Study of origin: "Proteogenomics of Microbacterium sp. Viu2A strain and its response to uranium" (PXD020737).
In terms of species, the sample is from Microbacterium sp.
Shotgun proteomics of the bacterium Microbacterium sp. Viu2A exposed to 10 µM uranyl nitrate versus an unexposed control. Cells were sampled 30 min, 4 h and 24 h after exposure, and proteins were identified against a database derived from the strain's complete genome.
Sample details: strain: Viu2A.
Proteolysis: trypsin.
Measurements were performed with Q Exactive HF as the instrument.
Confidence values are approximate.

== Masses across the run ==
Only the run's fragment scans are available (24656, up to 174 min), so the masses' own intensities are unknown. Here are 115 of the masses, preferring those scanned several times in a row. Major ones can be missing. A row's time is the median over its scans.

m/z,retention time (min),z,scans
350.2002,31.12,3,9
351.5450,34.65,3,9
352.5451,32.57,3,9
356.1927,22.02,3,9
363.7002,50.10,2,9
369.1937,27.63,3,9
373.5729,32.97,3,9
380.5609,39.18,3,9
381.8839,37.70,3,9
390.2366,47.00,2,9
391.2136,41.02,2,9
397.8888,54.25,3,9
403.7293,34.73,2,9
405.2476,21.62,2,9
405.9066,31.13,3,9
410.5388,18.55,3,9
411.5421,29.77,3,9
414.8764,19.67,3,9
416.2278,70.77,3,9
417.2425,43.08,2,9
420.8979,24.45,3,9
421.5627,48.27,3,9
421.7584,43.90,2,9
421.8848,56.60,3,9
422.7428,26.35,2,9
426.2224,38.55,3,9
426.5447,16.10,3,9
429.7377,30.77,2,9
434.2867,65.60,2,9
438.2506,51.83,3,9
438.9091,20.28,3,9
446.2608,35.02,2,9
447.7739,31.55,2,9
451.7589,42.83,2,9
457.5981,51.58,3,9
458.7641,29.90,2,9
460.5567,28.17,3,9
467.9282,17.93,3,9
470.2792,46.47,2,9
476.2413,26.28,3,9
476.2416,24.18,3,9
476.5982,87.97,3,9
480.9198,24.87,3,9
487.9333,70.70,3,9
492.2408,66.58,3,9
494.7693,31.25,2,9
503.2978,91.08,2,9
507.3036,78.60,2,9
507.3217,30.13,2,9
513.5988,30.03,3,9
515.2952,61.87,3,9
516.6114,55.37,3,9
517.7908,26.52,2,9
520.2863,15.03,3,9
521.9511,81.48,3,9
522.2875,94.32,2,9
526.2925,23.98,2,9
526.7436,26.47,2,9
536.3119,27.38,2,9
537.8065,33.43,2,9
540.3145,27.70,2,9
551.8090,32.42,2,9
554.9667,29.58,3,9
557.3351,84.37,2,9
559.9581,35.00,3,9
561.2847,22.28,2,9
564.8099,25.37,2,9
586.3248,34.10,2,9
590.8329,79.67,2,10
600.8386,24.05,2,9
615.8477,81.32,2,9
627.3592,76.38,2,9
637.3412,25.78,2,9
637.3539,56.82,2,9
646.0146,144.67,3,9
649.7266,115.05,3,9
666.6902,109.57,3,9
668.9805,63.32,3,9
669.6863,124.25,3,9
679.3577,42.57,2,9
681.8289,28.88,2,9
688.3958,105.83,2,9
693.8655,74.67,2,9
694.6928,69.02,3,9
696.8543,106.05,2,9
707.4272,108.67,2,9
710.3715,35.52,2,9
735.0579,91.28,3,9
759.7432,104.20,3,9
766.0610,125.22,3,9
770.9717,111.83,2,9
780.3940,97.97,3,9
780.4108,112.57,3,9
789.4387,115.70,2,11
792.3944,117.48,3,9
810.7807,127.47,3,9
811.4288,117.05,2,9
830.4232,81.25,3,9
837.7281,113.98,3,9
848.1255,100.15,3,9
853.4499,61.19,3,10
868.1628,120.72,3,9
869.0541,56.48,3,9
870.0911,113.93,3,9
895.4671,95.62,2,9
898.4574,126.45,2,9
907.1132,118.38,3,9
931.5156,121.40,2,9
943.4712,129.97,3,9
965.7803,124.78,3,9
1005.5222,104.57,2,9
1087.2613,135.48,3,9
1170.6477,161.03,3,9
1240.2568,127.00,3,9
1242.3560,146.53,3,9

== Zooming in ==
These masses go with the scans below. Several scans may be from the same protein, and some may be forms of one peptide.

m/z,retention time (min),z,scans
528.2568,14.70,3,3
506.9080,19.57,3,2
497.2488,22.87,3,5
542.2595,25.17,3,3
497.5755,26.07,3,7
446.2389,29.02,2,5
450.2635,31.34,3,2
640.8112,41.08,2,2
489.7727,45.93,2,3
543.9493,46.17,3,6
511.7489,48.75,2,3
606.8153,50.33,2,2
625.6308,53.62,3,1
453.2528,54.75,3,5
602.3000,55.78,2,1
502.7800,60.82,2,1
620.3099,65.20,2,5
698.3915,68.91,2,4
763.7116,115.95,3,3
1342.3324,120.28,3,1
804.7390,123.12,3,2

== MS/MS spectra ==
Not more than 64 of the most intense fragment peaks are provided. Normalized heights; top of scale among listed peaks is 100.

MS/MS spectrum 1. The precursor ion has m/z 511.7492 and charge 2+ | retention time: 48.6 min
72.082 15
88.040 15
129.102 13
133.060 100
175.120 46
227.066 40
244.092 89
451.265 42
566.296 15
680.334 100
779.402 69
Leading candidate: DQVNDYLR
Est. probability: 0.99
Source protein: Glyceraldehyde-3-phosphate dehydrogenase (F6W70_04825, A0AAD3ZZN4, Microbacterium maritypicum)
Fragment ions: 680.334 y5+, 244.092 b2+, 779.402 y6+, 175.120 y1+, 451.265 y3+, 227.066 b2-NH3+, 72.082 immonium V, 566.296 y4+, 88.040 a1+

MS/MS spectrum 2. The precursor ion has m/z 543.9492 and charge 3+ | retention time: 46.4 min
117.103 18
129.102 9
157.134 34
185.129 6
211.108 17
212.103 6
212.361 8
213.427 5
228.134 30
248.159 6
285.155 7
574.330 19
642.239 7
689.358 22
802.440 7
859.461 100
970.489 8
Leading candidate: KNAAAEADRLASDAAR
Est. probability: 0.60
Source protein: Nuclease SbcCD subunit C (DC432_08280, A0A2T7WJE8, Microbacterium testaceum), if the peptide is right
Fragment ions: 859.461 y8+

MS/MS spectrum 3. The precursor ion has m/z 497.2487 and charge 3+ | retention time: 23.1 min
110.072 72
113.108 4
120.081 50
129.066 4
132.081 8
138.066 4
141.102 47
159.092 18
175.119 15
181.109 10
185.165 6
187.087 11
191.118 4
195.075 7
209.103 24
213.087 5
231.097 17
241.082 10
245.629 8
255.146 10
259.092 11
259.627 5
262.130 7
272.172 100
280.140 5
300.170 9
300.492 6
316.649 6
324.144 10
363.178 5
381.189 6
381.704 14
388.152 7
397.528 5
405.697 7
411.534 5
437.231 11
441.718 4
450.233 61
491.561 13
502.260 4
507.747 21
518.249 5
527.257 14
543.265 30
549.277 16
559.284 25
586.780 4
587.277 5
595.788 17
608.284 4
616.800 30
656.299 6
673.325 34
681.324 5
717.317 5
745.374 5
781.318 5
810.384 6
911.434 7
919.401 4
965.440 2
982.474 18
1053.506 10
Leading candidate: LWHAATHNGTEPR
Est. probability: 0.99
Source protein: Uncharacterized protein (F6W70_09220, A0A4Y4B7N7, Microbacterium maritypicum)
Fragment ions: 272.172 y2+, 110.072 immonium H, 673.325 y6+, 559.284 y5+, 209.103 int HA, 982.474 y9+, 159.092 immonium W, 595.788 y11++, 231.097 int TE, 175.119 y1+, 527.257 y10++, 437.231 b3+, 181.109 int HA-CO, 324.144 int WH, 1053.506 y10+, 255.146 y2-NH3+, 300.170 b2+, 245.629 b4-H2O++, 911.434 y8+, 405.697 y7++, 810.384 y7+, 381.189 int HAAT, 656.299 y6-NH3+, 280.140 int HAA, 213.087 int TE-H2O, 397.528 y11+++, 587.277 y11-NH3++, 518.249 y10-H2O++, 502.260 y4+, 586.780 y11-H2O++, 965.440 y9-NH3+

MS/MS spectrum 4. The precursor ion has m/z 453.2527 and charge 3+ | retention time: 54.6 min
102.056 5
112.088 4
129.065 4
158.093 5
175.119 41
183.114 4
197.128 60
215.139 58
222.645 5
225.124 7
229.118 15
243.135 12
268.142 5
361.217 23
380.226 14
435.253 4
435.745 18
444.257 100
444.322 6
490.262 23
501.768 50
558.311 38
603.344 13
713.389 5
Leading candidate: ELLDQRIESVR
Est. probability: 0.99
Source protein: Uncharacterized protein (MLI01_28570, A0A4Y4BB27, Microbacterium maritypicum)
Fragment ions: 444.257 y7++, 215.139 a2+, 501.768 y8++, 175.119 y1+, 558.311 y9++, 361.217 y3+, 490.262 y4+, 435.745 y7-NH3++, 229.118 int LD, 380.226 y6++, 603.344 y5+, 243.135 b2+, 225.124 b2-H2O+, 102.056 a1+, 158.093 y1-NH3+, 435.253 y7-H2O++, 112.088 immonium R-NH3

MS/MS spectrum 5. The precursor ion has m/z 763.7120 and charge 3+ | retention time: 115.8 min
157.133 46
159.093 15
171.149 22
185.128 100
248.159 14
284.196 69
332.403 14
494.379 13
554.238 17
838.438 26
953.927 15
Leading candidate: LAVVPGHFDWDDVGDFASLTK
Est. probability: 0.90
Source protein: Sugar phosphate nucleotidyltransferase (NMQ05_06225, A0ACD4B9V6, Microbacterium maritypicum)
Fragment ions: 185.128 b2+, 284.196 b3+, 157.133 a2+, 838.438 y8+, 554.238 int PGHFD, 953.927 y17++, 159.093 immonium W, 248.159 y2+

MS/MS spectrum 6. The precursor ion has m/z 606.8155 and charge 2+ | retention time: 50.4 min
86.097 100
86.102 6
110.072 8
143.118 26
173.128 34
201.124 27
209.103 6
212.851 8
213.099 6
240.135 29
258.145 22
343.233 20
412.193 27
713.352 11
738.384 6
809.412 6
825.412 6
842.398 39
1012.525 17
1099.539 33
Leading candidate: ISGIESTLHAQG
Est. probability: 0.99
Source protein: Uncharacterized protein (PWF71_04930, A0AAJ5VD53, Microbacterium maritypicum)
Fragment ions: 86.097 immonium L/I, 842.398 y8+, 173.128 a2+, 1099.539 y11+, 240.135 b3-H2O+, 412.193 y4+, 201.124 b2+, 258.145 b3+, 1012.525 y10+, 713.352 y7+, 110.072 immonium H, 209.103 int HA

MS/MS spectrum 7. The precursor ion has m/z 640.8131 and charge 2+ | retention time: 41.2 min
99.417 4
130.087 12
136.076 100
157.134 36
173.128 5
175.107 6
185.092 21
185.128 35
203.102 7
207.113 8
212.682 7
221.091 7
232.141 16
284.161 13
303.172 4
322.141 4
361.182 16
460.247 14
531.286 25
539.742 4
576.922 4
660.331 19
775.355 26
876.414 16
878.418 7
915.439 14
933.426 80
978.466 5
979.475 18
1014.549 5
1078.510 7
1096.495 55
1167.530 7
Leading candidate: LAYGTDEAVEGR
Est. probability: 0.90
Source protein: 1,4-dihydroxy-2-naphthoyl-CoA synthase (NMQ05_03820, A0ACD4B834, Microbacterium maritypicum)
Fragment ions: 136.076 immonium Y, 933.426 y9+, 1096.495 y10+, 157.134 a2+, 185.128 b2+, 775.355 y7+, 531.286 y5+, 660.331 y6+, 361.182 y3+, 876.414 y8+, 232.141 y2+, 460.247 y4+, 1167.530 y11+, 221.091 int YG, 539.742 y10-H2O++, 322.141 int YGT

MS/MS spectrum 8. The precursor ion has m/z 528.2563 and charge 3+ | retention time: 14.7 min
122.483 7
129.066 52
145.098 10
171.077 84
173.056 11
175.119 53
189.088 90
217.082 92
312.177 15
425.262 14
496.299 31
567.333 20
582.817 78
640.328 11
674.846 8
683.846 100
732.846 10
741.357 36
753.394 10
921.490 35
Leading candidate: TDSDSRPAGEAAIHR
Est. probability: 0.99
Source protein: FHA domain-containing protein (NMQ05_07060, A0ACD4B9E2, Microbacterium maritypicum)
Fragment ions: 683.846 y13++, 217.082 b2+, 189.088 a2+, 582.817 y11++, 175.119 y1+, 129.066 int AG, 741.357 y14++, 921.490 y9+, 496.299 y4+, 567.333 y5+, 312.177 y2+, 425.262 y3+, 640.328 y12++, 732.846 y14-NH3++, 753.394 y7+, 674.846 y13-H2O++

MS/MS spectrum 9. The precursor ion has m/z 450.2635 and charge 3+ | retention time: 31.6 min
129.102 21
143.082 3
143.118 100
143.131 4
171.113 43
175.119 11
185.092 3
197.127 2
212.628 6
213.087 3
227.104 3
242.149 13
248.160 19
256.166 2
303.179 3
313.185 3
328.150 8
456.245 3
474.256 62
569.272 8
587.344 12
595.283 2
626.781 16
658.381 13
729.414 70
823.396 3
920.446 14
Leading candidate: no reliable match
Several fragments fit a peptide of similar m/z: AVAALPETK (2+, m/z 450.26): 171.113 b2+, 242.149 b3+, 248.160 y2+, 313.185 b4+, 474.256 y4+, 587.344 y5+, 658.381 y6+, 729.414 y7+

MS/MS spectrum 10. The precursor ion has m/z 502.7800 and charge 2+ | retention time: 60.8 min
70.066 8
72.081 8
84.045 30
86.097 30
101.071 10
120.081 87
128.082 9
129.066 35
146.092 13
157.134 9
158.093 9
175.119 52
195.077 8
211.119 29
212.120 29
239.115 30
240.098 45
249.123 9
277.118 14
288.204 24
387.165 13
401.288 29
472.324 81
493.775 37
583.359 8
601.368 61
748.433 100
Leading candidate: QQFEAILR
Est. probability: 0.99
Source protein: Cell division initiation protein (MLI01_26730, A0A4Y4B7L8, Microbacterium maritypicum)
Fragment ions: 748.433 y6+, 120.081 immonium F, 472.324 y4+, 601.368 y5+, 175.119 y1+, 240.098 b2-NH3+, 493.775 parent-H2O++, 84.045 immonium E-H2O, 239.115 b2-H2O+, 86.097 immonium L/I, 401.288 y3+, 288.204 y2+, 277.118 int FE, 387.165 b3-NH3+, 101.071 a1+, 158.093 y1-NH3+, 249.123 int FE-CO, 583.359 y5-H2O+

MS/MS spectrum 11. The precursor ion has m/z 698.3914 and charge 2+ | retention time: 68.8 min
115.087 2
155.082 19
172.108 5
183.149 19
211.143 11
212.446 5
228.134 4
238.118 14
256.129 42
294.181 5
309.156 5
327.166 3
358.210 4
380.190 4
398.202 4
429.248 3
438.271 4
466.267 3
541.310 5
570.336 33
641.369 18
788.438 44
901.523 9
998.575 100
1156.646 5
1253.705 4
Leading candidate: AAPGTPIFAPAGVAR
Est. probability: 0.99
Source protein: MBL fold metallo-hydrolase (F6W70_07390, A0AAD3X544, Microbacterium maritypicum)
Fragment ions: 998.575 y10+, 788.438 y8+, 256.129 int PGT, 570.336 y6+, 155.082 int PG, 183.149 int PI-CO, 641.369 y7+, 238.118 int PGT-H2O, 211.143 int PI, 901.523 y9+, 1156.646 y12+, 541.310 y11-H2O++, 228.134 int AGV, 358.210 int PIF, 398.202 b5+, 380.190 b5-H2O+, 1253.705 y13+, 327.166 int APGT, 466.267 int PGTPI, 429.248 int PIFA, 115.087 a2+

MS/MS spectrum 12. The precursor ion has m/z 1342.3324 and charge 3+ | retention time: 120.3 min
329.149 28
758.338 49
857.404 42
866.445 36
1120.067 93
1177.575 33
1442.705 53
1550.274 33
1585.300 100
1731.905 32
Leading candidate: VSDAEQQVATLTSELVDAPQPDGEEAPSRQQFEAILR
Est. probability: 0.60
Source protein: Cell division initiation protein (MLI01_26730, A0A4Y4B7L8, Microbacterium maritypicum), if the peptide is right
Fragment ions: 1120.067 y20++, 758.338 b7+, 857.404 b8+, 1177.575 y21++

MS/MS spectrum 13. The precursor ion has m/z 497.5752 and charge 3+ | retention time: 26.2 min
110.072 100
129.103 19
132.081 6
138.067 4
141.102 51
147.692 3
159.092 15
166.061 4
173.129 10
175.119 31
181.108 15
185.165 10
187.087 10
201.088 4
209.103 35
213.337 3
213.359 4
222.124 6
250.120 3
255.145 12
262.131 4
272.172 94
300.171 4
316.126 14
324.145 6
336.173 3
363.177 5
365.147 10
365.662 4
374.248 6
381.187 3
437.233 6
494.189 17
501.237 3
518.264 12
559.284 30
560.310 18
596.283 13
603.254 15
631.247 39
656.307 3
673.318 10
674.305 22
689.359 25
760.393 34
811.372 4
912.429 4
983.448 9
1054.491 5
Relative to scan 3, this peptide measures about 0.98 Da heavier. Shared peaks include scan 3's b2+, b3+, y1+, y2+ and y5+. Moved by the same mass: that scan's y6+ to 674.305, y7+ to 811.372, y8+ to 912.429, y9+ to 983.448, y10+ to 1054.491.
Leading candidate: LWHAATHN[+0.9840]GTEPR
Est. probability: 0.98
Source protein: Uncharacterized protein (F6W70_09220, A0A4Y4B7N7, Microbacterium maritypicum)
Fragment ions: 110.072 immonium H, 272.172 y2+, 209.103 int HA, 175.119 y1+, 559.284 y5+, 674.305 y6+, 181.108 int HA-CO, 159.092 immonium W, 596.283 y11++, 255.145 y2-NH3+, 983.448 y9+, 437.233 b3+, 324.145 int WH, 1054.491 y10+, 300.171 b2+, 912.429 y8+, 811.372 y7+, 656.307 y6-H2O+, 381.187 int HAAT

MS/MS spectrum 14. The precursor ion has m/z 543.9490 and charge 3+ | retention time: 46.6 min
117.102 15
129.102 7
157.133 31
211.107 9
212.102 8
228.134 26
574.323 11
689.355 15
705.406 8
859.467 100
Leading candidate: KNAAAEADRLASDAAR
Est. probability: 0.60
Source protein: Nuclease SbcCD subunit C (DC432_08280, A0A2T7WJE8, Microbacterium testaceum), if the peptide is right
Fragment ions: 859.467 y8+

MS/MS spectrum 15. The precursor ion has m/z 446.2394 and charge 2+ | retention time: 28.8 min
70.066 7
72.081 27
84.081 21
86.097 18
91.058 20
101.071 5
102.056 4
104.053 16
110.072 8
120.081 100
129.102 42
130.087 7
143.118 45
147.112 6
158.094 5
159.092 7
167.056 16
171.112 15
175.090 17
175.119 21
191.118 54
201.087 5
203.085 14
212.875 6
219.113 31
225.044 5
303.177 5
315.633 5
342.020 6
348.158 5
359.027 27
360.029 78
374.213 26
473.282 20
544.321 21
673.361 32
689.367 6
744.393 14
Leading candidate: FAEAVAAGR
Est. probability: 0.99
Source protein: Amidohydrolase (NMQ05_01775, A0ACD4B6Y9, Microbacterium maritypicum)
Fragment ions: 120.081 immonium F, 191.118 a2+, 143.118 int AV-CO, 673.361 y7+, 219.113 b2+, 72.081 immonium V, 374.213 y4+, 544.321 y6+, 175.119 y1+, 473.282 y5+, 171.112 int AV, 744.393 y8+, 158.094 y1-NH3+, 303.177 y3+, 201.087 int AE, 348.158 b3+, 102.056 immonium E

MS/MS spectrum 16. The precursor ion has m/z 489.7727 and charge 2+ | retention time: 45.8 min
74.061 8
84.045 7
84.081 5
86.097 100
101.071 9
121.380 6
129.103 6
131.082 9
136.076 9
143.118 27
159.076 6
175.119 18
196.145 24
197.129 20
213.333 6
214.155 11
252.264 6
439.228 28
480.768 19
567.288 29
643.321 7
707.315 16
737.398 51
Leading candidate: QLGLQTYR
Est. probability: 0.99
Source protein: Beta-glucosidase (F6W70_11570, A0AAD3X0G4, Microbacterium maritypicum)
Fragment ions: 86.097 immonium L/I, 737.398 y6+, 567.288 y4+, 439.228 y3+, 480.768 parent-H2O++, 175.119 y1+, 214.155 a2+, 101.071 a1+, 136.076 immonium Y, 74.061 immonium T, 84.045 immonium Q-NH3

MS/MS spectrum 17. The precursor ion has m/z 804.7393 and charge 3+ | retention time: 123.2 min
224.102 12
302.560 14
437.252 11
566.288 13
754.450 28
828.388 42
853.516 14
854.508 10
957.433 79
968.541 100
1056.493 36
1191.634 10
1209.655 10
Leading candidate: ERIELLVDPGSFVEFDEYVR
Est. probability: 0.90
Source protein: Acyl-CoA carboxylase subunit beta (PWF71_05670, A0AAJ5VDB9, Microbacterium maritypicum)
Fragment ions: 968.541 b8+, 957.433 y7+, 828.388 y6+, 1056.493 y8+, 754.450 b6+, 853.516 b7+, 566.288 y4+, 437.252 y3+, 1209.655 b11+, 1191.634 b11-H2O+

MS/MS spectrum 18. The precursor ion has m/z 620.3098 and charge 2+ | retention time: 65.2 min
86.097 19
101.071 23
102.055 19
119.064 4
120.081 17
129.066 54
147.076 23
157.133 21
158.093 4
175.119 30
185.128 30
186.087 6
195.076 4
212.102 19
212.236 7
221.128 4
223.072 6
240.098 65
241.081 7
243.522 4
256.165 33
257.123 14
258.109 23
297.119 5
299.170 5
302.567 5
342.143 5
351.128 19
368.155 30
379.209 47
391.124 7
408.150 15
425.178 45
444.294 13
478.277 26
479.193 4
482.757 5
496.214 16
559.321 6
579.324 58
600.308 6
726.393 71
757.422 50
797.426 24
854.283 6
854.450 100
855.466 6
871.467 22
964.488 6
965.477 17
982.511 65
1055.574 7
Leading candidate: EQQGAFTVGFR
Est. probability: 0.99
Source protein: Cell division initiation protein (MLI01_26730, A0A4Y4B7L8, Microbacterium maritypicum)
Fragment ions: 854.450 y8+, 726.393 y6+, 240.098 b2-H2O+, 982.511 y9+, 579.324 y5+, 129.066 int GA, 379.209 y3+, 425.178 b4-H2O+, 368.155 b3-H2O+, 175.119 y1+, 478.277 y4+, 797.426 y7+, 258.109 b2+, 101.071 immonium Q, 102.055 a1+, 965.477 y9-NH3+, 120.081 immonium F, 496.214 b5-H2O+, 257.123 int QQ, 241.081 b2-NH3+, 186.087 int QG, 482.757 y9-H2O++, 158.093 y1-NH3+

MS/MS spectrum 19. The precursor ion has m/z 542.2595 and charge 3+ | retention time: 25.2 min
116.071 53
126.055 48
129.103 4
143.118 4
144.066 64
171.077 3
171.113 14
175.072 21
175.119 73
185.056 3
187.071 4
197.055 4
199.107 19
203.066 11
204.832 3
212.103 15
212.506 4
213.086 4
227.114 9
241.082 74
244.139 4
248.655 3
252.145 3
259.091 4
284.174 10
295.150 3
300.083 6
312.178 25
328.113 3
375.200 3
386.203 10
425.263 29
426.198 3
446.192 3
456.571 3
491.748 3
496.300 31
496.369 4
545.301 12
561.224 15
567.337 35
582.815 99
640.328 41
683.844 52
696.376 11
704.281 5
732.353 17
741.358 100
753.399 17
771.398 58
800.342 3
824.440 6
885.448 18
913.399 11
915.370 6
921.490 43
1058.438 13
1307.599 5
Against scan 8, this peptide measures about 42.01 Da heavier. Recurring here: scan 8's y4+, y5+, y7+, y9+, y11++, y12++, y13++ and y14++. Shifted by that mass: that scan's b2+ to 259.091.
Leading candidate: [+42.0106]-TDSDSRPAGEAAIHR
Est. probability: 0.99
Source protein: FHA domain-containing protein (NMQ05_07060, A0ACD4B9E2, Microbacterium maritypicum)
Fragment ions: 741.358 y14++, 582.815 y11++, 241.082 b2-H2O+, 175.119 y1+, 144.066 b1+, 116.071 a1+, 683.844 y13++, 921.490 y9+, 640.328 y12++, 567.337 y5+, 496.300 y4+, 425.263 y3+, 312.178 y2+, 175.072 int DS-CO, 732.353 y14-H2O++, 753.399 y7+, 1058.438 b10+, 696.376 y6+, 203.066 int DS, 284.174 y5++, 824.440 y8+, 704.281 b6+, 187.071 int GE, 259.091 b2+, 244.139 int SR, 295.150 y2-NH3+, 248.655 y4++, 185.056 int DS-H2O, 328.113 b3-H2O+, 426.198 int PAGEA

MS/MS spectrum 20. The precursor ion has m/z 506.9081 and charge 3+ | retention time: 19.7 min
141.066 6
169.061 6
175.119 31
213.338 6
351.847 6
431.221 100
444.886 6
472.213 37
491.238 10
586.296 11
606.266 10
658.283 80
Leading candidate: ADAERDVRDMNAR
Est. probability: 0.90
Source protein: Cell division initiation protein (MLI01_26730, A0A4Y4B7L8, Microbacterium maritypicum)
Fragment ions: 431.221 y7++, 658.283 b6+, 472.213 int DAER, 175.119 y1+, 606.266 y5+, 491.238 y4+, 444.886 y11+++, 169.061 b2-H2O+

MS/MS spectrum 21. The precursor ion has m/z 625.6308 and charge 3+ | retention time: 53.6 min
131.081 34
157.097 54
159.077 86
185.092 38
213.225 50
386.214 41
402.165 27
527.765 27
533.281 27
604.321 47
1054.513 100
Leading candidate: SASPSEYVGANAHAFGPGR
Est. probability: 0.90
Source protein: ROK family transcriptional regulator (PWF71_04870, A0AAJ6AQM3, Microbacterium maritypicum)
Fragment ions: 1054.513 y11+, 159.077 b2+, 157.097 int VG, 604.321 y6+, 386.214 y4+, 185.092 int SP, 131.081 a2+, 533.281 y5+, 527.765 y11++

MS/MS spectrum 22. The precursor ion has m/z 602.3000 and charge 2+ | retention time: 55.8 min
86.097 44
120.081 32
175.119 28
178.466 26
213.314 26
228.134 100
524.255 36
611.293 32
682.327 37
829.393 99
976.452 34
Leading candidate: LNFFASPHDR
Est. probability: 0.99
Source protein: FHA domain-containing protein (NMQ05_07060, A0ACD4B9E2, Microbacterium maritypicum)
Fragment ions: 228.134 b2+, 829.393 y7+, 86.097 immonium L/I, 682.327 y6+, 524.255 y4+, 976.452 y8+, 611.293 y5+, 120.081 immonium F, 175.119 y1+

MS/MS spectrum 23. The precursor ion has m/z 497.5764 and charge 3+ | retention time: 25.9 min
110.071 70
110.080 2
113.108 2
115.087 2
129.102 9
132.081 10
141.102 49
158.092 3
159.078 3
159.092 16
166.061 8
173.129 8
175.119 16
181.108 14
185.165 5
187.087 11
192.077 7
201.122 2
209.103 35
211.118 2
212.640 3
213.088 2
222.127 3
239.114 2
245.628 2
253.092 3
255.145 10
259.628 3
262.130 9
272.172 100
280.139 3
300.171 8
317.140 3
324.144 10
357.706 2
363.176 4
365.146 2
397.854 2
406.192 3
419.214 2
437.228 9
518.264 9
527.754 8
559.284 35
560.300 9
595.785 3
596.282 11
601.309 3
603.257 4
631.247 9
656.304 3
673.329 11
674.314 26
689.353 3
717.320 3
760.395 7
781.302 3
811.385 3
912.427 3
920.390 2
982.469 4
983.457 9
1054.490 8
Same precursor as scan 13 and at about the same time. Shared peaks include scan 13's y2+, y5+, y6+, y7+, y8+, y9+, y10+ and y11++.
Leading candidate: LWHAATHN[+0.9840]GTEPR
Est. probability: 0.98
Source protein: Uncharacterized protein (F6W70_09220, A0A4Y4B7N7, Microbacterium maritypicum)
Fragment ions: 272.172 y2+, 110.071 immonium H, 209.103 int HA, 559.284 y5+, 674.314 y6+, 159.092 immonium W, 175.119 y1+, 181.108 int HA-CO, 596.282 y11++, 255.145 y2-NH3+, 324.144 int WH, 983.457 y9+, 437.228 b3+, 300.171 b2+, 527.754 y10++, 1054.490 y10+, 656.304 y6-H2O+, 280.139 int HAA, 159.078 int GT, 253.092 int HN[+0.9840], 158.092 y1-NH3+, 912.427 y8+, 811.385 y7+, 406.192 y7++, 245.628 b4-H2O++, 211.118 int TH-CO, 239.114 int TH, 419.214 b3-H2O+, 397.854 y11+++

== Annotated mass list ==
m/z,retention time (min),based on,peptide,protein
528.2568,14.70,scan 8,TDSDSRPAGEAAIHR,FHA domain-containing protein (A0ACD4B9E2)
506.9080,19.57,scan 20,ADAERDVRDMNAR,Cell division initiation protein (A0A4Y4B7L8)
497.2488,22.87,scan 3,LWHAATHNGTEPR,Uncharacterized protein (A0A4Y4B7N7)
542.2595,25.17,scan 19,[+42.0106]-TDSDSRPAGEAAIHR,FHA domain-containing protein (A0ACD4B9E2)
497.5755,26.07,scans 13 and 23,LWHAATHN[+0.9840]GTEPR,Uncharacterized protein (A0A4Y4B7N7)
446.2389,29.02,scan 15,FAEAVAAGR,Amidohydrolase (A0ACD4B6Y9)
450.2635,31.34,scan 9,unknown,-
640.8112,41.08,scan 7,LAYGTDEAVEGR,"1,4-dihydroxy-2-naphthoyl-CoA synthase (A0ACD4B834)"
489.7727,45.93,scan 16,QLGLQTYR,Beta-glucosidase (A0AAD3X0G4)
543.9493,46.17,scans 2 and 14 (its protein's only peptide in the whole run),KNAAAEADRLASDAAR (uncertain),"Nuclease SbcCD subunit C (A0A2T7WJE8), if the peptide is right (rests on one peptide)"
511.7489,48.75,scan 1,DQVNDYLR,Glyceraldehyde-3-phosphate dehydrogenase (A0AAD3ZZN4)
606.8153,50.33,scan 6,ISGIESTLHAQG,Uncharacterized protein (A0AAJ5VD53)
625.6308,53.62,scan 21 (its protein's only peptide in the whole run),SASPSEYVGANAHAFGPGR,ROK family transcriptional regulator (A0AAJ6AQM3) (rests on one peptide)
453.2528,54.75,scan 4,ELLDQRIESVR,Uncharacterized protein (A0A4Y4BB27)
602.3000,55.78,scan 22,LNFFASPHDR,FHA domain-containing protein (A0ACD4B9E2)
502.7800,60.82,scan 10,QQFEAILR,Cell division initiation protein (A0A4Y4B7L8)
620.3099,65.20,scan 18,EQQGAFTVGFR,Cell division initiation protein (A0A4Y4B7L8)
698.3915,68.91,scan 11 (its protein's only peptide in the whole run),AAPGTPIFAPAGVAR,MBL fold metallo-hydrolase (A0AAD3X544) (rests on one peptide)
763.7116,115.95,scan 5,LAVVPGHFDWDDVGDFASLTK,Sugar phosphate nucleotidyltransferase (A0ACD4B9V6)
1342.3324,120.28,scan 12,VSDAEQQVATLTSELVDAPQPDGEEAPSRQQFEAILR (uncertain),"Cell division initiation protein (A0A4Y4B7L8), if the peptide is right"
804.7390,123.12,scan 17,ERIELLVDPGSFVEFDEYVR,Acyl-CoA carboxylase subunit beta (A0AAJ5VDB9)

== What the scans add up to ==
- Scans 8, 19 and 22: 2 peptides of FHA domain-containing protein (NMQ05_07060, A0ACD4B9E2, Microbacterium maritypicum). These scans cover residues 2-16 and 147-156 of its 161 residues.
- Scans 10, 18 and 20: 3 peptides of Cell division initiation protein (MLI01_26730, A0A4Y4B7L8, Microbacterium maritypicum). These scans cover residues 45-55, 145-152 and 265-277 of its 479 residues. Scan 12 may belong here too.